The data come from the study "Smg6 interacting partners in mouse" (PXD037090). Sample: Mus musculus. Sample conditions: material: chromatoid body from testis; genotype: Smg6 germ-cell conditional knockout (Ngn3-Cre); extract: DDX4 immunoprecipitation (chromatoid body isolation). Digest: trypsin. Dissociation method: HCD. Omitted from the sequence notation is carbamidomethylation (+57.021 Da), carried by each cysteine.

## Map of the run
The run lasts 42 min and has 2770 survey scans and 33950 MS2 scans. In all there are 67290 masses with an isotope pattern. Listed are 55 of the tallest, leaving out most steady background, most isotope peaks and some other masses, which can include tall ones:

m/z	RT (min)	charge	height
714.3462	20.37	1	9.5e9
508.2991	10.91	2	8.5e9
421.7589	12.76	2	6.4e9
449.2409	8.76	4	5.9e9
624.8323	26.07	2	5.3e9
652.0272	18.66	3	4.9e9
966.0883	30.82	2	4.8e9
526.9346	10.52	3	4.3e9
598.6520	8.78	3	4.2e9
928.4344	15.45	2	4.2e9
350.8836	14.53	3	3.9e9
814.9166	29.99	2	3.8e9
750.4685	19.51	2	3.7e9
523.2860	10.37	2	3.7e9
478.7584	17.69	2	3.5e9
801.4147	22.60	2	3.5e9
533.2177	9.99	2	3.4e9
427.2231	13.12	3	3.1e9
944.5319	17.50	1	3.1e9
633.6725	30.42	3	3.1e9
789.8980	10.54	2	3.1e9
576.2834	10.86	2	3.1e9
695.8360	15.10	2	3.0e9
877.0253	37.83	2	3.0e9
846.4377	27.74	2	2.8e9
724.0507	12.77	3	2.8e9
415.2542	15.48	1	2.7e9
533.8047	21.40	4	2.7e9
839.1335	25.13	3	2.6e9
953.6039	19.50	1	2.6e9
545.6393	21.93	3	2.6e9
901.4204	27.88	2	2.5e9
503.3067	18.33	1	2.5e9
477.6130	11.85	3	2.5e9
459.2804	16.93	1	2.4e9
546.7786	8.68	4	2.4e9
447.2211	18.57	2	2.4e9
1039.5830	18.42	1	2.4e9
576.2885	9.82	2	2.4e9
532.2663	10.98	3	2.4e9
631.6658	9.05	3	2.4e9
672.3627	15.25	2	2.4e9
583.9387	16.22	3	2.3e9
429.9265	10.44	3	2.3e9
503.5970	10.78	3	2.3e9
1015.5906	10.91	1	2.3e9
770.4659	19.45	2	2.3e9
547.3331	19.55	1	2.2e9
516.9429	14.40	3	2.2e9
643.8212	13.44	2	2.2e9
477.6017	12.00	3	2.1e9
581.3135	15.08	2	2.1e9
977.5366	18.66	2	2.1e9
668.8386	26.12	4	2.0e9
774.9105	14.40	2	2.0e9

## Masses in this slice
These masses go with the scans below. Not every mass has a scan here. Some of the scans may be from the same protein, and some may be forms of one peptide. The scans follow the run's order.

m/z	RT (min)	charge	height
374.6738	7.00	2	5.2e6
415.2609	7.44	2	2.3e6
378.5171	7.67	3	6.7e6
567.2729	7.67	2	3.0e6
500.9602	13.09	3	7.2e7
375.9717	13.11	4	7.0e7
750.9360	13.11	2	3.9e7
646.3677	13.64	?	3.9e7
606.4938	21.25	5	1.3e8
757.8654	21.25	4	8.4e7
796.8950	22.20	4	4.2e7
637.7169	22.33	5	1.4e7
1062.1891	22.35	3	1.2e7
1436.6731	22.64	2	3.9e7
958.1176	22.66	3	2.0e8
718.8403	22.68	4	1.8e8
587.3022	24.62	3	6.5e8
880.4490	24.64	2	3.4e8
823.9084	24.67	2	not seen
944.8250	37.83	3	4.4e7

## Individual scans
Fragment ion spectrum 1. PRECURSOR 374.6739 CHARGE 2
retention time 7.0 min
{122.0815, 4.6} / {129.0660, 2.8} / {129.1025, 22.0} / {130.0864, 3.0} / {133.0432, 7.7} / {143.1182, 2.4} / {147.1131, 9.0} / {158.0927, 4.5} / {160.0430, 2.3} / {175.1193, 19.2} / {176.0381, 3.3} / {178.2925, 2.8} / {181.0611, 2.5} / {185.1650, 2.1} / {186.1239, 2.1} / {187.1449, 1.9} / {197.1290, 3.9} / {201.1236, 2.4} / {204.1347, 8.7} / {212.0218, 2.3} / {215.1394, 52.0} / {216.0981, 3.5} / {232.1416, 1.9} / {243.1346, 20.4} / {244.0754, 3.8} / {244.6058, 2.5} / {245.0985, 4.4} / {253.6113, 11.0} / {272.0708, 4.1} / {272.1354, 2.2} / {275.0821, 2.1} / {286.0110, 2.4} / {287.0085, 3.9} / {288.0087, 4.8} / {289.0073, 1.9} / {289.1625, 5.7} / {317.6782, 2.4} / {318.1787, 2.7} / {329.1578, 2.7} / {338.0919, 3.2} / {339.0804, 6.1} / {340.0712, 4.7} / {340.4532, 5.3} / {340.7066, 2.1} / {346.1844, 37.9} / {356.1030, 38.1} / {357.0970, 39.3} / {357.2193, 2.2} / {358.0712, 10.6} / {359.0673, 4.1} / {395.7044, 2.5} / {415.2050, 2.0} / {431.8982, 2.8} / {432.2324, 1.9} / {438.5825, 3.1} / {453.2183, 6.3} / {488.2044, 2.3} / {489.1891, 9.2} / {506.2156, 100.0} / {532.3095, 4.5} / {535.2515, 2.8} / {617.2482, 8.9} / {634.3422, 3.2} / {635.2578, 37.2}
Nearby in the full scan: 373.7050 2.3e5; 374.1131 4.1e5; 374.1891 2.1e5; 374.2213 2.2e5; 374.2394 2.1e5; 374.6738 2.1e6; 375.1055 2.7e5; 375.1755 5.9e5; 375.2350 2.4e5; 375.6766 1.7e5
Proposed peptide: LECGGGR, very high, 99%
Protein: Aldehyde dehydrogenase 1A1 (Aldh1a1, P24549) (or a close relative)
Matched peaks:
{122.0815, 4.6} = ? / {129.0660, 2.8} = ? / {129.1025, 22.0} = ? / {130.0864, 3.0} = ? / {133.0432, 7.7} = imm. C(cam) / {143.1182, 2.4} = ? / {147.1131, 9.0} = ? / {158.0927, 4.5} = y1-NH3 / {160.0430, 2.3} = ? / {175.1193, 19.2} = y1 / {176.0381, 3.3} = ? / {178.2925, 2.8} = ? / {181.0611, 2.5} = ? / {185.1650, 2.1} = ? / {186.1239, 2.1} = ? / {187.1449, 1.9} = ? / {197.1290, 3.9} = ? / {201.1236, 2.4} = ? / {204.1347, 8.7} = ? / {212.0218, 2.3} = ? / {215.1394, 52.0} = a2 / {216.0981, 3.5} = ? / {232.1416, 1.9} = y2 / {243.1346, 20.4} = b2 / {244.0754, 3.8} = ? / {244.6058, 2.5} = ? / {245.0985, 4.4} = y5-NH3++ / {253.6113, 11.0} = y5++ / {272.0708, 4.1} = ? / {272.1354, 2.2} = y3-NH3 / {275.0821, 2.1} = int CGG / {286.0110, 2.4} = ? / {287.0085, 3.9} = ? / {288.0087, 4.8} = ? / {289.0073, 1.9} = ? / {289.1625, 5.7} = y3 / {317.6782, 2.4} = ? / {318.1787, 2.7} = ? / {329.1578, 2.7} = y4-NH3 / {338.0919, 3.2} = ? / {339.0804, 6.1} = ? / {340.0712, 4.7} = ? / {340.4532, 5.3} = ? / {340.7066, 2.1} = ? / {346.1844, 37.9} = y4 / {356.1030, 38.1} = ? / {357.0970, 39.3} = ? / {357.2193, 2.2} = ? / {358.0712, 10.6} = ? / {359.0673, 4.1} = ? / {395.7044, 2.5} = ? / {415.2050, 2.0} = ? / {431.8982, 2.8} = ? / {432.2324, 1.9} = ? / {438.5825, 3.1} = ? / {453.2183, 6.3} = ? / {488.2044, 2.3} = ? / {489.1891, 9.2} = y5-NH3 / {506.2156, 100.0} = y5 / {532.3095, 4.5} = ? / {535.2515, 2.8} = ? / {617.2482, 8.9} = y6-H2O / {634.3422, 3.2} = ? / {635.2578, 37.2} = y6

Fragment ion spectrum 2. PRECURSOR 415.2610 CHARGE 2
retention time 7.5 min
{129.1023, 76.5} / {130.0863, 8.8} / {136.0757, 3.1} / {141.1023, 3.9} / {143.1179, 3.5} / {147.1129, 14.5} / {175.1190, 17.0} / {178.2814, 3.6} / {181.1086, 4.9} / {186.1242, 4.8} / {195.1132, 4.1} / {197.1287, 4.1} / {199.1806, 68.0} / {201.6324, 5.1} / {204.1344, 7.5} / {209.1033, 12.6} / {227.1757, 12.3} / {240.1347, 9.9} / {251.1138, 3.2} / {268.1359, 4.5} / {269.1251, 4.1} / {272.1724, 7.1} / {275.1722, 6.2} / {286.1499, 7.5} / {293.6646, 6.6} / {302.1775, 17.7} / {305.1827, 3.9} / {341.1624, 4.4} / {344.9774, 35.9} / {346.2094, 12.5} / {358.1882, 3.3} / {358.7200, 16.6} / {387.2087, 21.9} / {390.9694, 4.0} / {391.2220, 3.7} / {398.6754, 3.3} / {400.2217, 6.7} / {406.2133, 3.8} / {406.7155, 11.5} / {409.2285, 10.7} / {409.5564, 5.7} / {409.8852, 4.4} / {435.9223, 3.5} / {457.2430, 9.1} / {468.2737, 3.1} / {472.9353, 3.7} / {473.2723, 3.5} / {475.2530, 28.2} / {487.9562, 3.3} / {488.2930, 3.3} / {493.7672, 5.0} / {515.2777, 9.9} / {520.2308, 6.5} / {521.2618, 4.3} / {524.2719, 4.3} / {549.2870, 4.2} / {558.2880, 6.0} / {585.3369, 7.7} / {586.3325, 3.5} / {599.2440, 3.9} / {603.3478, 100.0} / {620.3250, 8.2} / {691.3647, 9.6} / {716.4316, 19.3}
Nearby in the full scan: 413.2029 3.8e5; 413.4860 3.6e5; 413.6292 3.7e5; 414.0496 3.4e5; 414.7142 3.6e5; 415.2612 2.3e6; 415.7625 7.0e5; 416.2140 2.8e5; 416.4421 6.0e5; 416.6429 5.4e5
Proposed peptide: LIKEAAGK, very high, 99%
Protein: Aldehyde dehydrogenase 1A1 (Aldh1a1, P24549) (or a close relative)
Matched peaks:
{129.1023, 76.5} = y1-H2O / {130.0863, 8.8} = y1-NH3 / {136.0757, 3.1} = ? / {141.1023, 3.9} = ? / {143.1179, 3.5} = ? / {147.1129, 14.5} = y1 / {175.1190, 17.0} = ? / {178.2814, 3.6} = ? / {181.1086, 4.9} = ? / {186.1242, 4.8} = y2-H2O / {195.1132, 4.1} = ? / {197.1287, 4.1} = ? / {199.1806, 68.0} = a2 / {201.6324, 5.1} = ? / {204.1344, 7.5} = y2 / {209.1033, 12.6} = ? / {227.1757, 12.3} = b2 / {240.1347, 9.9} = ? / {251.1138, 3.2} = ? / {268.1359, 4.5} = ? / {269.1251, 4.1} = ? / {272.1724, 7.1} = ? / {275.1722, 6.2} = y3 / {286.1499, 7.5} = ? / {293.6646, 6.6} = y6-NH3++ / {302.1775, 17.7} = y6++ / {305.1827, 3.9} = b6-NH3++ / {341.1624, 4.4} = ? / {344.9774, 35.9} = ? / {346.2094, 12.5} = y4 / {358.1882, 3.3} = ? / {358.7200, 16.6} = y7++ / {387.2087, 21.9} = ? / {390.9694, 4.0} = ? / {391.2220, 3.7} = ? / {398.6754, 3.3} = ? / {400.2217, 6.7} = int KEAA / {406.2133, 3.8} = ? / {406.7155, 11.5} = ? / {409.2285, 10.7} = ? / {409.5564, 5.7} = ? / {409.8852, 4.4} = ? / {435.9223, 3.5} = ? / {457.2430, 9.1} = y5-H2O / {468.2737, 3.1} = ? / {472.9353, 3.7} = ? / {473.2723, 3.5} = ? / {475.2530, 28.2} = y5 / {487.9562, 3.3} = ? / {488.2930, 3.3} = ? / {493.7672, 5.0} = ? / {515.2777, 9.9} = ? / {520.2308, 6.5} = ? / {521.2618, 4.3} = ? / {524.2719, 4.3} = ? / {549.2870, 4.2} = ? / {558.2880, 6.0} = ? / {585.3369, 7.7} = y6-H2O / {586.3325, 3.5} = ? / {599.2440, 3.9} = ? / {603.3478, 100.0} = y6 / {620.3250, 8.2} = ? / {691.3647, 9.6} = ? / {716.4316, 19.3} = y7

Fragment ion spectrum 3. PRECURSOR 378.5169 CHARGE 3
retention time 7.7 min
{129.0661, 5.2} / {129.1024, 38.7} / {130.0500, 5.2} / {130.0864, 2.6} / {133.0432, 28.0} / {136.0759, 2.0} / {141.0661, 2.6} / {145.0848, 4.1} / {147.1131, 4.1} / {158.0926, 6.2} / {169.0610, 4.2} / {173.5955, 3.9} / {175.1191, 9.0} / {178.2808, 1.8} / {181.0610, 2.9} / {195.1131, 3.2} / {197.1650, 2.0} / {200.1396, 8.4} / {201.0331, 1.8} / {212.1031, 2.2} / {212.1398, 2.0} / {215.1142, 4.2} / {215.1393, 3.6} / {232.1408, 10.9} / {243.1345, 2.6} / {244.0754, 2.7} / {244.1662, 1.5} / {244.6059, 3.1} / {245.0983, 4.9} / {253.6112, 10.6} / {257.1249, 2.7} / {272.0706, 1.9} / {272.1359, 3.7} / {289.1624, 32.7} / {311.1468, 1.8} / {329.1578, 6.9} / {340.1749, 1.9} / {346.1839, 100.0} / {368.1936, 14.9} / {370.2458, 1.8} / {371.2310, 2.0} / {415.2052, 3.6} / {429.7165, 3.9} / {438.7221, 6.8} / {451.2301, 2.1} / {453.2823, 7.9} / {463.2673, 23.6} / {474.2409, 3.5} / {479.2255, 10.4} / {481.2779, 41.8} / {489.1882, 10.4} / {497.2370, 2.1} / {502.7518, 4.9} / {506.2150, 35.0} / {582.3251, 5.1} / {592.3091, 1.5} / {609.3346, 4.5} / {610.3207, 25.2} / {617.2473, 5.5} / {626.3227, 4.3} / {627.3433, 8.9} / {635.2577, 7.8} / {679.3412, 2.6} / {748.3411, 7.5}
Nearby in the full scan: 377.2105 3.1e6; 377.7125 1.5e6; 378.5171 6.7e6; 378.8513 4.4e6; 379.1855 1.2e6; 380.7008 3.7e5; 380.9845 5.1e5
Compared with scan 1, this peptide measures about 385.20 Da heavier. Recurring here: that scan's y1, y2, y3, y4, y5, y5++ and y6.
Proposed peptide: EGAKLECGGGR, very high, 99%
Protein: Aldehyde dehydrogenase 1A1 (Aldh1a1, P24549) (or a close relative)
Matched peaks:
{129.0661, 5.2} = int GA / {129.1024, 38.7} = ? / {130.0500, 5.2} = ? / {130.0864, 2.6} = ? / {133.0432, 28.0} = imm. C(cam) / {136.0759, 2.0} = ? / {141.0661, 2.6} = ? / {145.0848, 4.1} = y3++ / {147.1131, 4.1} = ? / {158.0926, 6.2} = y1-NH3 / {169.0610, 4.2} = b2-H2O / {173.5955, 3.9} = y4++ / {175.1191, 9.0} = y1 / {178.2808, 1.8} = ? / {181.0610, 2.9} = ? / {195.1131, 3.2} = ? / {197.1650, 2.0} = ? / {200.1396, 8.4} = int AK / {201.0331, 1.8} = ? / {212.1031, 2.2} = ? / {212.1398, 2.0} = ? / {215.1142, 4.2} = y2-NH3 / {215.1393, 3.6} = int LE-CO / {232.1408, 10.9} = y2 / {243.1345, 2.6} = int LE / {244.0754, 2.7} = ? / {244.1662, 1.5} = ? / {244.6059, 3.1} = ? / {245.0983, 4.9} = y5-NH3++ / {253.6112, 10.6} = y5++ / {257.1249, 2.7} = ? / {272.0706, 1.9} = ? / {272.1359, 3.7} = y3-NH3 / {289.1624, 32.7} = y3 / {311.1468, 1.8} = ? / {329.1578, 6.9} = y4-NH3 / {340.1749, 1.9} = ? / {346.1839, 100.0} = y4 / {368.1936, 14.9} = b4-H2O / {370.2458, 1.8} = int GAKL / {371.2310, 2.0} = int KLE / {415.2052, 3.6} = ? / {429.7165, 3.9} = y8-H2O++ / {438.7221, 6.8} = y8++ / {451.2301, 2.1} = ? / {453.2823, 7.9} = ? / {463.2673, 23.6} = ? / {474.2409, 3.5} = y9++ / {479.2255, 10.4} = ? / {481.2779, 41.8} = b5-H2O / {489.1882, 10.4} = y5-NH3 / {497.2370, 2.1} = ? / {502.7518, 4.9} = y10++ / {506.2150, 35.0} = y5 / {582.3251, 5.1} = ? / {592.3091, 1.5} = ? / {609.3346, 4.5} = ? / {610.3207, 25.2} = b6-H2O / {617.2473, 5.5} = y6-H2O / {626.3227, 4.3} = ? / {627.3433, 8.9} = ? / {635.2577, 7.8} = y6 / {679.3412, 2.6} = ? / {748.3411, 7.5} = y7

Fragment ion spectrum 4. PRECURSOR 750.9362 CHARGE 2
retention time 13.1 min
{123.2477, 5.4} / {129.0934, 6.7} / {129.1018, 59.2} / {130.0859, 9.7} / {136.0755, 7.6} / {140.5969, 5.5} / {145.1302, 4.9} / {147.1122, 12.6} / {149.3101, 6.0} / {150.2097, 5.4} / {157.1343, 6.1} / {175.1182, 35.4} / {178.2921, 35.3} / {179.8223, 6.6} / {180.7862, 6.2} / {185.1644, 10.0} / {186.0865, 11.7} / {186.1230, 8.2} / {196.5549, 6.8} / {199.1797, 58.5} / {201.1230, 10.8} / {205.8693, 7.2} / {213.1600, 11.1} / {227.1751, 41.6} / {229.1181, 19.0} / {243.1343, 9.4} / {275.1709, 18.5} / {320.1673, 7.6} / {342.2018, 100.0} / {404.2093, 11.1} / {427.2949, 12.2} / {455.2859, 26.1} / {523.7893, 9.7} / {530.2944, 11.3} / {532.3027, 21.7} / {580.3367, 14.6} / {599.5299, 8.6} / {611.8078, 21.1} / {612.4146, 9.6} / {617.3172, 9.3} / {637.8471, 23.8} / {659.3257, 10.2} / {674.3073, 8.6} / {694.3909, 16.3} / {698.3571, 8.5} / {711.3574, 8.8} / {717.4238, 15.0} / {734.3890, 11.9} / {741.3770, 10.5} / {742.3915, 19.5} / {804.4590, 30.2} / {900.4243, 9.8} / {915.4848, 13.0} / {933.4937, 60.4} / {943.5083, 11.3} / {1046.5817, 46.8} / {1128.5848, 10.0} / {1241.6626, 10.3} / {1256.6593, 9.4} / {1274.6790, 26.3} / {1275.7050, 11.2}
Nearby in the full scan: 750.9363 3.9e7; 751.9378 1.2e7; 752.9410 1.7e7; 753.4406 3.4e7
Proposed peptide: ILDLIESGKKEGAK, very high, 99%
Protein: Aldehyde dehydrogenase 1A1 (Aldh1a1, P24549)
Matched peaks:
{123.2477, 5.4} = ? / {129.0934, 6.7} = ? / {129.1018, 59.2} = y1-H2O / {130.0859, 9.7} = y1-NH3 / {136.0755, 7.6} = ? / {140.5969, 5.5} = ? / {145.1302, 4.9} = ? / {147.1122, 12.6} = y1 / {149.3101, 6.0} = ? / {150.2097, 5.4} = ? / {157.1343, 6.1} = ? / {175.1182, 35.4} = ? / {178.2921, 35.3} = ? / {179.8223, 6.6} = ? / {180.7862, 6.2} = ? / {185.1644, 10.0} = ? / {186.0865, 11.7} = ? / {186.1230, 8.2} = int GK / {196.5549, 6.8} = ? / {199.1797, 58.5} = a2 / {201.1230, 10.8} = y2-NH3 / {205.8693, 7.2} = ? / {213.1600, 11.1} = ? / {227.1751, 41.6} = b2 / {229.1181, 19.0} = int LD / {243.1343, 9.4} = int IE / {275.1709, 18.5} = y3 / {320.1673, 7.6} = ? / {342.2018, 100.0} = b3 / {404.2093, 11.1} = y4 / {427.2949, 12.2} = ? / {455.2859, 26.1} = b4 / {523.7893, 9.7} = y10++ / {530.2944, 11.3} = ? / {532.3027, 21.7} = y5 / {580.3367, 14.6} = y11++ / {599.5299, 8.6} = ? / {611.8078, 21.1} = ? / {612.4146, 9.6} = ? / {617.3172, 9.3} = ? / {637.8471, 23.8} = y12++ / {659.3257, 10.2} = ? / {674.3073, 8.6} = ? / {694.3909, 16.3} = y13++ / {698.3571, 8.5} = ? / {711.3574, 8.8} = ? / {717.4238, 15.0} = y7 / {734.3890, 11.9} = ? / {741.3770, 10.5} = ? / {742.3915, 19.5} = ? / {804.4590, 30.2} = y8 / {900.4243, 9.8} = ? / {915.4848, 13.0} = y9-H2O / {933.4937, 60.4} = y9 / {943.5083, 11.3} = ? / {1046.5817, 46.8} = y10 / {1128.5848, 10.0} = ? / {1241.6626, 10.3} = ? / {1256.6593, 9.4} = ? / {1274.6790, 26.3} = y12 / {1275.7050, 11.2} = ?

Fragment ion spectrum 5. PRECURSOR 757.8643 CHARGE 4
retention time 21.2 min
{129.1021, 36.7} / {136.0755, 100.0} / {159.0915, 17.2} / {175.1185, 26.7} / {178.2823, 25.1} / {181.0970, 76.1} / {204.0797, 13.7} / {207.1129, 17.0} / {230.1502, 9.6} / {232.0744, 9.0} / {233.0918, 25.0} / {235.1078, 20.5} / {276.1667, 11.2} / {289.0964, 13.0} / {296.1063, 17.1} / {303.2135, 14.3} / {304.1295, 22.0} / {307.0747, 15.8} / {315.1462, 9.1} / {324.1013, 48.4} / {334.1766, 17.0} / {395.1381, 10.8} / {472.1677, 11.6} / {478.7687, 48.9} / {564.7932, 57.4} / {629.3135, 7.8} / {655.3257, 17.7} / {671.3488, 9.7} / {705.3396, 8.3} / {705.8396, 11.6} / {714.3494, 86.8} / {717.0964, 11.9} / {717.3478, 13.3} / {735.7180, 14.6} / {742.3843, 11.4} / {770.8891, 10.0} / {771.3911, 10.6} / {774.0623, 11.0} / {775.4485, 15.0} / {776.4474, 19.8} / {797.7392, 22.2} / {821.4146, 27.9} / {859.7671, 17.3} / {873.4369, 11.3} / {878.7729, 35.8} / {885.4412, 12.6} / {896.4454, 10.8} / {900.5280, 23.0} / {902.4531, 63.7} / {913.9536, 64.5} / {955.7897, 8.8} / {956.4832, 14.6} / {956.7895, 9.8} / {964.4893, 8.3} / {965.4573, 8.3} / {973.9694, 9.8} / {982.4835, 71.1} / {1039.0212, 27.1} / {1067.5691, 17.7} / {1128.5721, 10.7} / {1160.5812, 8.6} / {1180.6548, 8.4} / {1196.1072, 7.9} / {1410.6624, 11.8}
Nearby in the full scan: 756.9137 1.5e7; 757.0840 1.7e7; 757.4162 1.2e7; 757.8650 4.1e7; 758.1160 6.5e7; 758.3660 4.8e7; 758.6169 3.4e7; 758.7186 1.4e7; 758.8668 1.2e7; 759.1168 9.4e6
Proposed peptide: YCAGWADKIHGQTIPSDGDIFTYTRR, very high, 99%
Protein: Aldehyde dehydrogenase 1A1 (Aldh1a1, P24549)
Matched peaks:
{129.1021, 36.7} = ? / {136.0755, 100.0} = imm. Y / {159.0915, 17.2} = imm. W / {175.1185, 26.7} = y1 / {178.2823, 25.1} = ? / {181.0970, 76.1} = ? / {204.0797, 13.7} = int CA-CO / {207.1129, 17.0} = ? / {230.1502, 9.6} = ? / {232.0744, 9.0} = int CA / {233.0918, 25.0} = ? / {235.1078, 20.5} = ? / {276.1667, 11.2} = ? / {289.0964, 13.0} = int CAG / {296.1063, 17.1} = a2 / {303.2135, 14.3} = ? / {304.1295, 22.0} = ? / {307.0747, 15.8} = ? / {315.1462, 9.1} = int AGW / {324.1013, 48.4} = b2 / {334.1766, 17.0} = ? / {395.1381, 10.8} = b3 / {472.1677, 11.6} = int PSDGD / {478.7687, 48.9} = y7++ / {564.7932, 57.4} = y9++ / {629.3135, 7.8} = ? / {655.3257, 17.7} = y17+++ / {671.3488, 9.7} = ? / {705.3396, 8.3} = y12-H2O++ / {705.8396, 11.6} = y12-NH3++ / {714.3494, 86.8} = y12++ / {717.0964, 11.9} = y25++++ / {717.3478, 13.3} = y25++++ 13C / {735.7180, 14.6} = y19+++ / {742.3843, 11.4} = ? / {770.8891, 10.0} = y13++ / {771.3911, 10.6} = y13++ 13C / {774.0623, 11.0} = y20+++ / {775.4485, 15.0} = ? / {776.4474, 19.8} = ? / {797.7392, 22.2} = y21+++ / {821.4146, 27.9} = y14++ / {859.7671, 17.3} = y22+++ / {873.4369, 11.3} = ? / {878.7729, 35.8} = y23+++ / {885.4412, 12.6} = y15++ / {896.4454, 10.8} = ? / {900.5280, 23.0} = ? / {902.4531, 63.7} = y24+++ / {913.9536, 64.5} = y16++ / {955.7897, 8.8} = y25+++ / {956.4832, 14.6} = ? / {956.7895, 9.8} = ? / {964.4893, 8.3} = ? / {965.4573, 8.3} = ? / {973.9694, 9.8} = y17-NH3++ / {982.4835, 71.1} = y17++ / {1039.0212, 27.1} = y18++ / {1067.5691, 17.7} = ? / {1128.5721, 10.7} = y9 / {1160.5812, 8.6} = y20++ / {1180.6548, 8.4} = ? / {1196.1072, 7.9} = y21++ / {1410.6624, 11.8} = y12-NH3

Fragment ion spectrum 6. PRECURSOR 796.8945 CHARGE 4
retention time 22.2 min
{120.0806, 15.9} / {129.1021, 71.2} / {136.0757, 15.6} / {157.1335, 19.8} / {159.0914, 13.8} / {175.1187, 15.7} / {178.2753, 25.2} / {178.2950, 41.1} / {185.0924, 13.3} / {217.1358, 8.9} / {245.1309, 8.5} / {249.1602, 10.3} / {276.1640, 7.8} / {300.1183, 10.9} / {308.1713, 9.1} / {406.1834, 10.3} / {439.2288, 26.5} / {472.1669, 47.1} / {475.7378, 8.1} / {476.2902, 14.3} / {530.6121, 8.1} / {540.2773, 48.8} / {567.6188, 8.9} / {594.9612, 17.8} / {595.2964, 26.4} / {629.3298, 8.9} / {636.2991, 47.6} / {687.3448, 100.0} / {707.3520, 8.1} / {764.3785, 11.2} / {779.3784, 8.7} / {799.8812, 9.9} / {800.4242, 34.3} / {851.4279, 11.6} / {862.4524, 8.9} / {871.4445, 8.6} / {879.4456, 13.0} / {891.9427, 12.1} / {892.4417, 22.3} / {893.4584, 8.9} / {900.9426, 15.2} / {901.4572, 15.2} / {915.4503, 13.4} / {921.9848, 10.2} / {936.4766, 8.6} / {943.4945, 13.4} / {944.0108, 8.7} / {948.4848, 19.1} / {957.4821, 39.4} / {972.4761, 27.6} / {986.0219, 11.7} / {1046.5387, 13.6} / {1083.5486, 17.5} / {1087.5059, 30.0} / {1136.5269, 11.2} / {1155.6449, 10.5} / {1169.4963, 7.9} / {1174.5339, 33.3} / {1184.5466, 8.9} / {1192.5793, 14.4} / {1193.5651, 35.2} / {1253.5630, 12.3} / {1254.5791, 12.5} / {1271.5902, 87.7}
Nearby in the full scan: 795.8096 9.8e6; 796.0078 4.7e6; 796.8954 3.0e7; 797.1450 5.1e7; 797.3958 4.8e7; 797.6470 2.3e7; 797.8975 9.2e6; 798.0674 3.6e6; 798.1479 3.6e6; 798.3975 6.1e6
Proposed peptide: ALKYCAGWADKIHGQTIPSDGDIFTYTR, very high, 99%
Protein: Aldehyde dehydrogenase 1A1 (Aldh1a1, P24549)
Matched peaks:
{120.0806, 15.9} = imm. F / {129.1021, 71.2} = ? / {136.0757, 15.6} = imm. Y / {157.1335, 19.8} = a2 / {159.0914, 13.8} = imm. W / {175.1187, 15.7} = y1 / {178.2753, 25.2} = ? / {178.2950, 41.1} = ? / {185.0924, 13.3} = int PS / {217.1358, 8.9} = ? / {245.1309, 8.5} = ? / {249.1602, 10.3} = ? / {276.1640, 7.8} = y2 / {300.1183, 10.9} = int PSD / {308.1713, 9.1} = int IHG / {406.1834, 10.3} = ? / {439.2288, 26.5} = y3 / {472.1669, 47.1} = int PSDGD / {475.7378, 8.1} = b8++ / {476.2902, 14.3} = b4 / {530.6121, 8.1} = ? / {540.2773, 48.8} = y4 / {567.6188, 8.9} = ? / {594.9612, 17.8} = ? / {595.2964, 26.4} = ? / {629.3298, 8.9} = ? / {636.2991, 47.6} = y11++ / {687.3448, 100.0} = y5 / {707.3520, 8.1} = b6 / {764.3785, 11.2} = b7 / {779.3784, 8.7} = ? / {799.8812, 9.9} = ? / {800.4242, 34.3} = y6 / {851.4279, 11.6} = ? / {862.4524, 8.9} = ? / {871.4445, 8.6} = ? / {879.4456, 13.0} = ? / {891.9427, 12.1} = b16-H2O++ / {892.4417, 22.3} = b16-NH3++ / {893.4584, 8.9} = ? / {900.9426, 15.2} = b16++ / {901.4572, 15.2} = ? / {915.4503, 13.4} = y7 / {921.9848, 10.2} = ? / {936.4766, 8.6} = ? / {943.4945, 13.4} = ? / {944.0108, 8.7} = ? / {948.4848, 19.1} = b17-H2O++ / {957.4821, 39.4} = b17++ / {972.4761, 27.6} = y8 / {986.0219, 11.7} = ? / {1046.5387, 13.6} = ? / {1083.5486, 17.5} = ? / {1087.5059, 30.0} = y9 / {1136.5269, 11.2} = b10 / {1155.6449, 10.5} = ? / {1169.4963, 7.9} = ? / {1174.5339, 33.3} = y10 / {1184.5466, 8.9} = b22-NH3++ / {1192.5793, 14.4} = ? / {1193.5651, 35.2} = ? / {1253.5630, 12.3} = y11-H2O / {1254.5791, 12.5} = y11-NH3 / {1271.5902, 87.7} = y11

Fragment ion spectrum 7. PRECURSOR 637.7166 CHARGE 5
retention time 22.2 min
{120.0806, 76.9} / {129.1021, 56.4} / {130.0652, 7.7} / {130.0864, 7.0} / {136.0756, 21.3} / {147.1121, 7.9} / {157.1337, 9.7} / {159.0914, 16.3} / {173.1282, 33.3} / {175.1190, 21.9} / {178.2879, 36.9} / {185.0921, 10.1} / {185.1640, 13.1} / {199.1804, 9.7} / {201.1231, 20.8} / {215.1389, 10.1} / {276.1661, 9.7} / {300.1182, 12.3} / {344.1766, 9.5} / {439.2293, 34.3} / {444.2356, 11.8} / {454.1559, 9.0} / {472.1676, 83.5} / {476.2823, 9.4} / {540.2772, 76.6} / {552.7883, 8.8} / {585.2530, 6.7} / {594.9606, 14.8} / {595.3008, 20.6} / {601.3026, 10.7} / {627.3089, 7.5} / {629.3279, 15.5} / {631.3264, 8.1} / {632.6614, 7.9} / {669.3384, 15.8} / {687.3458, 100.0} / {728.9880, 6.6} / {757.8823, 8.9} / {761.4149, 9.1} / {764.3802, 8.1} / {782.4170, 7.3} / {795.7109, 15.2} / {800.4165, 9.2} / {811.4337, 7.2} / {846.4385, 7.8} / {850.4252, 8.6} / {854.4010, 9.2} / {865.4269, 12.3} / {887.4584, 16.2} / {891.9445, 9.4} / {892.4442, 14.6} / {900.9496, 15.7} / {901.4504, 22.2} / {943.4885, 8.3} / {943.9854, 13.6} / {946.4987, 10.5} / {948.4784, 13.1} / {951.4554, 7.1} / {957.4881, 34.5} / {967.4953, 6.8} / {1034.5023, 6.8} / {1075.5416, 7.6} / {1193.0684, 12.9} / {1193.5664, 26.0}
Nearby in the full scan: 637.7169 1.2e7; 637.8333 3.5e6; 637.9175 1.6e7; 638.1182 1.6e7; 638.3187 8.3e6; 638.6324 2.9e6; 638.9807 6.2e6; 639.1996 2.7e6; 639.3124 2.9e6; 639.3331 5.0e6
Same neutral mass as scan 6, in a different charge state and at about the same time. The peaks in common include that scan's b7, b16++, b17++, y1, y2, y3, y4 and y5.
Proposed peptide: ALKYCAGWADKIHGQTIPSDGDIFTYTR, high, 90%
Protein: Aldehyde dehydrogenase 1A1 (Aldh1a1, P24549)
Matched peaks:
{120.0806, 76.9} = imm. F / {129.1021, 56.4} = ? / {130.0652, 7.7} = ? / {130.0864, 7.0} = ? / {136.0756, 21.3} = imm. Y / {147.1121, 7.9} = ? / {157.1337, 9.7} = a2 / {159.0914, 16.3} = imm. W / {173.1282, 33.3} = ? / {175.1190, 21.9} = y1 / {178.2879, 36.9} = ? / {185.0921, 10.1} = int PS / {185.1640, 13.1} = ? / {199.1804, 9.7} = ? / {201.1231, 20.8} = ? / {215.1389, 10.1} = int TI / {276.1661, 9.7} = y2 / {300.1182, 12.3} = int PSD / {344.1766, 9.5} = y5++ / {439.2293, 34.3} = y3 / {444.2356, 11.8} = ? / {454.1559, 9.0} = ? / {472.1676, 83.5} = int PSDGD / {476.2823, 9.4} = b4 / {540.2772, 76.6} = y4 / {552.7883, 8.8} = ? / {585.2530, 6.7} = int PSDGDI / {594.9606, 14.8} = ? / {595.3008, 20.6} = ? / {601.3026, 10.7} = ? / {627.3089, 7.5} = ? / {629.3279, 15.5} = ? / {631.3264, 8.1} = ? / {632.6614, 7.9} = ? / {669.3384, 15.8} = y5-H2O / {687.3458, 100.0} = y5 / {728.9880, 6.6} = ? / {757.8823, 8.9} = b13++ / {761.4149, 9.1} = ? / {764.3802, 8.1} = b7 / {782.4170, 7.3} = y6-H2O / {795.7109, 15.2} = b22+++ / {800.4165, 9.2} = ? / {811.4337, 7.2} = ? / {846.4385, 7.8} = ? / {850.4252, 8.6} = b15++ / {854.4010, 9.2} = ? / {865.4269, 12.3} = ? / {887.4584, 16.2} = ? / {891.9445, 9.4} = b16-H2O++ / {892.4442, 14.6} = b16-H2O++ 13C / {900.9496, 15.7} = b16++ / {901.4504, 22.2} = b16++ 13C / {943.4885, 8.3} = ? / {943.9854, 13.6} = ? / {946.4987, 10.5} = ? / {948.4784, 13.1} = b17-H2O++ / {951.4554, 7.1} = ? / {957.4881, 34.5} = b17++ / {967.4953, 6.8} = ? / {1034.5023, 6.8} = ? / {1075.5416, 7.6} = ? / {1193.0684, 12.9} = b22++ / {1193.5664, 26.0} = b22++ 13C

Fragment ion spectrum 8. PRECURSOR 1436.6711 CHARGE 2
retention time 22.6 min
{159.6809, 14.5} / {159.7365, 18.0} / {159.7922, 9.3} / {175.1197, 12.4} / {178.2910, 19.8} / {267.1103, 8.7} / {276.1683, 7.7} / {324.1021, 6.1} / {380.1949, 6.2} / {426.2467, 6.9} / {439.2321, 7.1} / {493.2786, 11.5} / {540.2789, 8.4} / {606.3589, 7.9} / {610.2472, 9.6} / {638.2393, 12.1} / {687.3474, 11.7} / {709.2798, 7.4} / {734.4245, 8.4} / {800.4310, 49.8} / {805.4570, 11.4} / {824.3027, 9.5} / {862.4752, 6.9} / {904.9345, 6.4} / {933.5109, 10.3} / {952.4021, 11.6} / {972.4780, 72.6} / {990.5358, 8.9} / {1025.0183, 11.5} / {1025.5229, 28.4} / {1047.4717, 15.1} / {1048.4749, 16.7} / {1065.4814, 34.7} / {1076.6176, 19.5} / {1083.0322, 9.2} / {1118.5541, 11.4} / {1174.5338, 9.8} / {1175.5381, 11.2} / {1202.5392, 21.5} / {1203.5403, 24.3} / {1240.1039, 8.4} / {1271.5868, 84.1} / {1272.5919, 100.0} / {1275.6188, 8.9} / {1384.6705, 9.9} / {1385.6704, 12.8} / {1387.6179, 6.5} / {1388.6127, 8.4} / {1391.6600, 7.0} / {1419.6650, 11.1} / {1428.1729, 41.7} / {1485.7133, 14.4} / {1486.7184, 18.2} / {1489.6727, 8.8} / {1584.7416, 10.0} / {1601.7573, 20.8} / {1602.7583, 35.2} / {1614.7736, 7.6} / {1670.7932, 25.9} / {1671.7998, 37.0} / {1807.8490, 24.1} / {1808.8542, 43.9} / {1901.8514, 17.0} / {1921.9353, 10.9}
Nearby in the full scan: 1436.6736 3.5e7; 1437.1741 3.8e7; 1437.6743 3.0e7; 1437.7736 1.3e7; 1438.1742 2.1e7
Compared with scan 5, the neutral mass is about 156.10 Da lighter. Recurring here: scan 5's b2 and y1. Shifted by that mass: that scan's y9 to 972.4780 (y8 here).
Proposed peptide: YCAGWADKIHGQTIPSDGDIFTYTR, very high, 99%
Protein: Aldehyde dehydrogenase 1A1 (Aldh1a1, P24549)
Matched peaks:
{159.6809, 14.5} = ? / {159.7365, 18.0} = ? / {159.7922, 9.3} = ? / {175.1197, 12.4} = y1 / {178.2910, 19.8} = ? / {267.1103, 8.7} = ? / {276.1683, 7.7} = y2 / {324.1021, 6.1} = b2 / {380.1949, 6.2} = ? / {426.2467, 6.9} = ? / {439.2321, 7.1} = y3 / {493.2786, 11.5} = ? / {540.2789, 8.4} = y4 / {606.3589, 7.9} = ? / {610.2472, 9.6} = a5 / {638.2393, 12.1} = b5 / {687.3474, 11.7} = y5 / {709.2798, 7.4} = b6 / {734.4245, 8.4} = ? / {800.4310, 49.8} = y6 / {805.4570, 11.4} = ? / {824.3027, 9.5} = b7 / {862.4752, 6.9} = ? / {904.9345, 6.4} = ? / {933.5109, 10.3} = ? / {952.4021, 11.6} = b8 / {972.4780, 72.6} = y8 / {990.5358, 8.9} = ? / {1025.0183, 11.5} = y18++ / {1025.5229, 28.4} = ? / {1047.4717, 15.1} = b9-H2O / {1048.4749, 16.7} = b9-NH3 / {1065.4814, 34.7} = b9 / {1076.6176, 19.5} = ? / {1083.0322, 9.2} = ? / {1118.5541, 11.4} = ? / {1174.5338, 9.8} = y10 / {1175.5381, 11.2} = y10 13C / {1202.5392, 21.5} = b10 / {1203.5403, 24.3} = b10 13C / {1240.1039, 8.4} = ? / {1271.5868, 84.1} = y11 / {1272.5919, 100.0} = y11 13C / {1275.6188, 8.9} = ? / {1384.6705, 9.9} = y12 / {1385.6704, 12.8} = y12 13C / {1387.6179, 6.5} = b12 / {1388.6127, 8.4} = b12 13C / {1391.6600, 7.0} = ? / {1419.6650, 11.1} = ? / {1428.1729, 41.7} = prec-NH3++ / {1485.7133, 14.4} = y13 / {1486.7184, 18.2} = y13 13C / {1489.6727, 8.8} = ? / {1584.7416, 10.0} = b14-NH3 / {1601.7573, 20.8} = b14 / {1602.7583, 35.2} = b14 13C / {1614.7736, 7.6} = ? / {1670.7932, 25.9} = y15 / {1671.7998, 37.0} = y15 13C / {1807.8490, 24.1} = y16 / {1808.8542, 43.9} = y16 13C / {1901.8514, 17.0} = ? / {1921.9353, 10.9} = ?

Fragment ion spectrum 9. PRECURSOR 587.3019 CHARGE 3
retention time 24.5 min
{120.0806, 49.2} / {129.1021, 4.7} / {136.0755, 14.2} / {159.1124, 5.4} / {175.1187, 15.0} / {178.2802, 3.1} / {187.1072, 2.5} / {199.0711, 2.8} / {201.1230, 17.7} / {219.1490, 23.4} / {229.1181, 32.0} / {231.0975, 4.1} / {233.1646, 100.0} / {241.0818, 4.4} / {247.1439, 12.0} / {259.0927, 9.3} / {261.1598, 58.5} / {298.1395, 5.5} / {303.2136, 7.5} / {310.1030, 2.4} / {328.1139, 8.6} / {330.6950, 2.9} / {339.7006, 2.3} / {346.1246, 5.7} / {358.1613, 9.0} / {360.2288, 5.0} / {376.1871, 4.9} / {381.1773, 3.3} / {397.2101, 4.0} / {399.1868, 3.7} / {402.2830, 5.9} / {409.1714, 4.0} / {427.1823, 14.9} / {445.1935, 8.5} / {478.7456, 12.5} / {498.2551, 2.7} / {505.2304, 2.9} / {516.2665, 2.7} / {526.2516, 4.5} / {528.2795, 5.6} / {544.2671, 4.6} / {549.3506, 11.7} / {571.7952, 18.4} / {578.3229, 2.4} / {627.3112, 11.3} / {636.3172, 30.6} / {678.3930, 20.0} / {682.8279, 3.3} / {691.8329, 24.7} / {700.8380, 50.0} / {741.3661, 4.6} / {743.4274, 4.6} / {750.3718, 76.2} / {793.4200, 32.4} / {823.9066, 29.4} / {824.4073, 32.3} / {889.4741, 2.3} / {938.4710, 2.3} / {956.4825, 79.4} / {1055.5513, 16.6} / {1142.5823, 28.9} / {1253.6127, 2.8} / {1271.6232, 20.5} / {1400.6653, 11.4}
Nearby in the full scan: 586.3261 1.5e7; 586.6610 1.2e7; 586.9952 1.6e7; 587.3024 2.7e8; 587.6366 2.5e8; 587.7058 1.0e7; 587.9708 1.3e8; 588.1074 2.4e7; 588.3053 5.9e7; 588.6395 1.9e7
Proposed peptide: IFVEESVYDEFVKR, very high, 99%
Protein: Aldehyde dehydrogenase 1A1 (Aldh1a1, P24549)
Matched peaks:
{120.0806, 49.2} = imm. F / {129.1021, 4.7} = ? / {136.0755, 14.2} = imm. Y / {159.1124, 5.4} = int SV-CO / {175.1187, 15.0} = y1 / {178.2802, 3.1} = ? / {187.1072, 2.5} = int SV / {199.0711, 2.8} = ? / {201.1230, 17.7} = int VE-CO / {219.1490, 23.4} = int FV-CO / {229.1181, 32.0} = int VE / {231.0975, 4.1} = int EE-CO / {233.1646, 100.0} = a2 / {241.0818, 4.4} = int EE-H2O / {247.1439, 12.0} = int FV / {259.0927, 9.3} = int EE / {261.1598, 58.5} = b2 / {298.1395, 5.5} = ? / {303.2136, 7.5} = y2 / {310.1030, 2.4} = ? / {328.1139, 8.6} = int EES-H2O / {330.6950, 2.9} = y5-H2O++ / {339.7006, 2.3} = y5++ / {346.1246, 5.7} = int EES / {358.1613, 9.0} = int VEE / {360.2288, 5.0} = b3 / {376.1871, 4.9} = int FVE / {381.1773, 3.3} = ? / {397.2101, 4.0} = y6++ / {399.1868, 3.7} = ? / {402.2830, 5.9} = y3 / {409.1714, 4.0} = ? / {427.1823, 14.9} = ? / {445.1935, 8.5} = int VEES / {478.7456, 12.5} = y7++ / {498.2551, 2.7} = ? / {505.2304, 2.9} = int FVEE / {516.2665, 2.7} = ? / {526.2516, 4.5} = ? / {528.2795, 5.6} = y8++ / {544.2671, 4.6} = ? / {549.3506, 11.7} = y4 / {571.7952, 18.4} = y9++ / {578.3229, 2.4} = ? / {627.3112, 11.3} = y10-H2O++ / {636.3172, 30.6} = y10++ / {678.3930, 20.0} = y5 / {682.8279, 3.3} = ? / {691.8329, 24.7} = y11-H2O++ / {700.8380, 50.0} = y11++ / {741.3661, 4.6} = y12-H2O++ / {743.4274, 4.6} = ? / {750.3718, 76.2} = y12++ / {793.4200, 32.4} = y6 / {823.9066, 29.4} = y13++ / {824.4073, 32.3} = y13++ 13C / {889.4741, 2.3} = ? / {938.4710, 2.3} = y7-H2O / {956.4825, 79.4} = y7 / {1055.5513, 16.6} = y8 / {1142.5823, 28.9} = y9 / {1253.6127, 2.8} = y10-H2O / {1271.6232, 20.5} = y10 / {1400.6653, 11.4} = y11

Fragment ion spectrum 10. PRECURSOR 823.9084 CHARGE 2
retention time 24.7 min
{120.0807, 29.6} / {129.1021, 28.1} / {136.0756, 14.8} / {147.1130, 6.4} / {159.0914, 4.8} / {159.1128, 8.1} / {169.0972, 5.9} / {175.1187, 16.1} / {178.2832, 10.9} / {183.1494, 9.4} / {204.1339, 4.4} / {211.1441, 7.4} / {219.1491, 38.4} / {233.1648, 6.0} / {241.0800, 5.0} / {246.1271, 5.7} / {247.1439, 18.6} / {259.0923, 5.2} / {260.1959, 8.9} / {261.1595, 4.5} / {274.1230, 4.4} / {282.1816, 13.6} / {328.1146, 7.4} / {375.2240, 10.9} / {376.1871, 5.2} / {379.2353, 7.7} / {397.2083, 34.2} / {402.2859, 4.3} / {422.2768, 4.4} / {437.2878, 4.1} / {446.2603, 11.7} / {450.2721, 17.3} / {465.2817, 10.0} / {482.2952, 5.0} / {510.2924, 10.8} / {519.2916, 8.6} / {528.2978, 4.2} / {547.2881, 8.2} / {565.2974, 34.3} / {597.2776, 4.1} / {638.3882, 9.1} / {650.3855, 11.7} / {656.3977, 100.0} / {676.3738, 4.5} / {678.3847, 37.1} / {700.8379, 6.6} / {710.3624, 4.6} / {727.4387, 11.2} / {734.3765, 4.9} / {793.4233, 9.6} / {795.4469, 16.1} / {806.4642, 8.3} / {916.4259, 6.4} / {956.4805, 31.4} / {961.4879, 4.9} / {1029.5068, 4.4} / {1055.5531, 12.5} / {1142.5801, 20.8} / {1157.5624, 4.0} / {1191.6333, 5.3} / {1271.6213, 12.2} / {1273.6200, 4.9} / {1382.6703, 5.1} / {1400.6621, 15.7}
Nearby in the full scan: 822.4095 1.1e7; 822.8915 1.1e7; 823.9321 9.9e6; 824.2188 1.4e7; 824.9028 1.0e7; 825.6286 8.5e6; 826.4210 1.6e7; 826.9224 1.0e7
Against scan 9, this peptide measures about 113.08 Da lighter. Recurring here: that scan's y6, y6++, y7, y8, y9, y10, y11 and y11++. Moved by the same mass: that scan's b3 to 247.1439 (b2 here).
Proposed peptide: FVEESVYDEFVKR, very high, 99%
Protein: Aldehyde dehydrogenase 1A1 (Aldh1a1, P24549)
Matched peaks:
{120.0807, 29.6} = imm. F / {129.1021, 28.1} = ? / {136.0756, 14.8} = imm. Y / {147.1130, 6.4} = ? / {159.0914, 4.8} = ? / {159.1128, 8.1} = ? / {169.0972, 5.9} = ? / {175.1187, 16.1} = y1 / {178.2832, 10.9} = ? / {183.1494, 9.4} = ? / {204.1339, 4.4} = ? / {211.1441, 7.4} = ? / {219.1491, 38.4} = a2 / {233.1648, 6.0} = ? / {241.0800, 5.0} = ? / {246.1271, 5.7} = ? / {247.1439, 18.6} = b2 / {259.0923, 5.2} = ? / {260.1959, 8.9} = ? / {261.1595, 4.5} = ? / {274.1230, 4.4} = ? / {282.1816, 13.6} = ? / {328.1146, 7.4} = ? / {375.2240, 10.9} = ? / {376.1871, 5.2} = b3 / {379.2353, 7.7} = ? / {397.2083, 34.2} = y6++ / {402.2859, 4.3} = y3 / {422.2768, 4.4} = ? / {437.2878, 4.1} = ? / {446.2603, 11.7} = ? / {450.2721, 17.3} = ? / {465.2817, 10.0} = ? / {482.2952, 5.0} = ? / {510.2924, 10.8} = ? / {519.2916, 8.6} = ? / {528.2978, 4.2} = ? / {547.2881, 8.2} = ? / {565.2974, 34.3} = ? / {597.2776, 4.1} = ? / {638.3882, 9.1} = ? / {650.3855, 11.7} = ? / {656.3977, 100.0} = ? / {676.3738, 4.5} = ? / {678.3847, 37.1} = y5 / {700.8379, 6.6} = y11++ / {710.3624, 4.6} = ? / {727.4387, 11.2} = ? / {734.3765, 4.9} = ? / {793.4233, 9.6} = y6 / {795.4469, 16.1} = ? / {806.4642, 8.3} = ? / {916.4259, 6.4} = ? / {956.4805, 31.4} = y7 / {961.4879, 4.9} = ? / {1029.5068, 4.4} = ? / {1055.5531, 12.5} = y8 / {1142.5801, 20.8} = y9 / {1157.5624, 4.0} = ? / {1191.6333, 5.3} = ? / {1271.6213, 12.2} = y10 / {1273.6200, 4.9} = ? / {1382.6703, 5.1} = y11-H2O / {1400.6621, 15.7} = y11

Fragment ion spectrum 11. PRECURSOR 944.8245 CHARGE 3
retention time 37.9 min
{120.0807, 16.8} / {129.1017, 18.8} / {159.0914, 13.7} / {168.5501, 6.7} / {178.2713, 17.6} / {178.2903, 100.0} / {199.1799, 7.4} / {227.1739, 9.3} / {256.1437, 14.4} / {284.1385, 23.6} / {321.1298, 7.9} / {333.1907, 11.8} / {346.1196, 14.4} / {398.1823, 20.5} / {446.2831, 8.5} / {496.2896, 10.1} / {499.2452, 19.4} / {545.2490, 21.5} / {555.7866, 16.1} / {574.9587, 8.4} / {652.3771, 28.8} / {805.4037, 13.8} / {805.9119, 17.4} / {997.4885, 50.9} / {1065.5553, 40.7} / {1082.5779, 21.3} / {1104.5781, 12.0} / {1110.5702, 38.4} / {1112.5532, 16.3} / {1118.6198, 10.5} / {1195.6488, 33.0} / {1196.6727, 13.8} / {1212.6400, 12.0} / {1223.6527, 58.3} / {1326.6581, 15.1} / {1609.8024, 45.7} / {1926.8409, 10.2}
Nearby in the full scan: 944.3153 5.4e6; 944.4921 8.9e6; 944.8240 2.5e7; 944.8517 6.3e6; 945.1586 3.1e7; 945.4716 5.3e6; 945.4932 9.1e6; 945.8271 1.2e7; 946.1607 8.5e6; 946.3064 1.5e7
Proposed peptide: REPIGVCGQIIPWNFPMLMFIWK, high, 90%
Protein: Aldehyde dehydrogenase 1A1 (Aldh1a1, P24549)
Matched peaks:
{120.0807, 16.8} = imm. F / {129.1017, 18.8} = y1-H2O / {159.0914, 13.7} = imm. W / {168.5501, 6.7} = ? / {178.2713, 17.6} = ? / {178.2903, 100.0} = ? / {199.1799, 7.4} = int II-CO / {227.1739, 9.3} = int II / {256.1437, 14.4} = int PW-CO / {284.1385, 23.6} = int PW / {321.1298, 7.9} = ? / {333.1907, 11.8} = y2 / {346.1196, 14.4} = int CGQ / {398.1823, 20.5} = int PWN / {446.2831, 8.5} = y3 / {496.2896, 10.1} = b4 / {499.2452, 19.4} = b9++ / {545.2490, 21.5} = int PWNF / {555.7866, 16.1} = b10++ / {574.9587, 8.4} = ? / {652.3771, 28.8} = b6 / {805.4037, 13.8} = y12++ / {805.9119, 17.4} = y12++ 13C / {997.4885, 50.9} = b9 / {1065.5553, 40.7} = y8 / {1082.5779, 21.3} = a10 / {1104.5781, 12.0} = ? / {1110.5702, 38.4} = b10 / {1112.5532, 16.3} = ? / {1118.6198, 10.5} = ? / {1195.6488, 33.0} = ? / {1196.6727, 13.8} = ? / {1212.6400, 12.0} = y9 / {1223.6527, 58.3} = b11 / {1326.6581, 15.1} = y10 / {1609.8024, 45.7} = y12 / {1926.8409, 10.2} = ?

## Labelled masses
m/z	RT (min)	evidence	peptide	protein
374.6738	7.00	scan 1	LECGGGR	Aldh1a1 (or a close relative)
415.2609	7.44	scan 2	LIKEAAGK	Aldh1a1 (or a close relative)
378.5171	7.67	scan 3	EGAKLECGGGR	Aldh1a1 (or a close relative)
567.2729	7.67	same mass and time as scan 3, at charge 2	EGAKLECGGGR	Aldh1a1 (or a close relative)
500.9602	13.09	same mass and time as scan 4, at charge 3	ILDLIESGKKEGAK	Aldh1a1
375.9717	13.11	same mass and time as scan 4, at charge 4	ILDLIESGKKEGAK	Aldh1a1
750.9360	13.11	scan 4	ILDLIESGKKEGAK	Aldh1a1
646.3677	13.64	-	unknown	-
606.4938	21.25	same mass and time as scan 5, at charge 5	YCAGWADKIHGQTIPSDGDIFTYTRR	Aldh1a1
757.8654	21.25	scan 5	YCAGWADKIHGQTIPSDGDIFTYTRR	Aldh1a1
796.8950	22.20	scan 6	ALKYCAGWADKIHGQTIPSDGDIFTYTR	Aldh1a1
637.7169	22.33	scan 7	ALKYCAGWADKIHGQTIPSDGDIFTYTR	Aldh1a1
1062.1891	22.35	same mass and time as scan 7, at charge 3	ALKYCAGWADKIHGQTIPSDGDIFTYTR	Aldh1a1
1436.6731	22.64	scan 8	YCAGWADKIHGQTIPSDGDIFTYTR	Aldh1a1
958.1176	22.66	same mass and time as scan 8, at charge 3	YCAGWADKIHGQTIPSDGDIFTYTR	Aldh1a1
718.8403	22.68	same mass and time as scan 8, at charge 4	YCAGWADKIHGQTIPSDGDIFTYTR	Aldh1a1
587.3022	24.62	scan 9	IFVEESVYDEFVKR	Aldh1a1
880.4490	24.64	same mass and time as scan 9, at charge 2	IFVEESVYDEFVKR	Aldh1a1
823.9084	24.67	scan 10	FVEESVYDEFVKR	Aldh1a1
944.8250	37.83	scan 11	REPIGVCGQIIPWNFPMLMFIWK	Aldh1a1

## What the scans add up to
- Scans 1, 2, 3, 4, 5, 6, 7, 8, 9, 10 and 11: 10 peptides of Aldehyde dehydrogenase 1A1 (Aldh1a1, P24549). These scans cover residues 129-179, 253-260, 309-322 and 354-374 of its 501 residues. 3 of the peptides could also come from a close relative.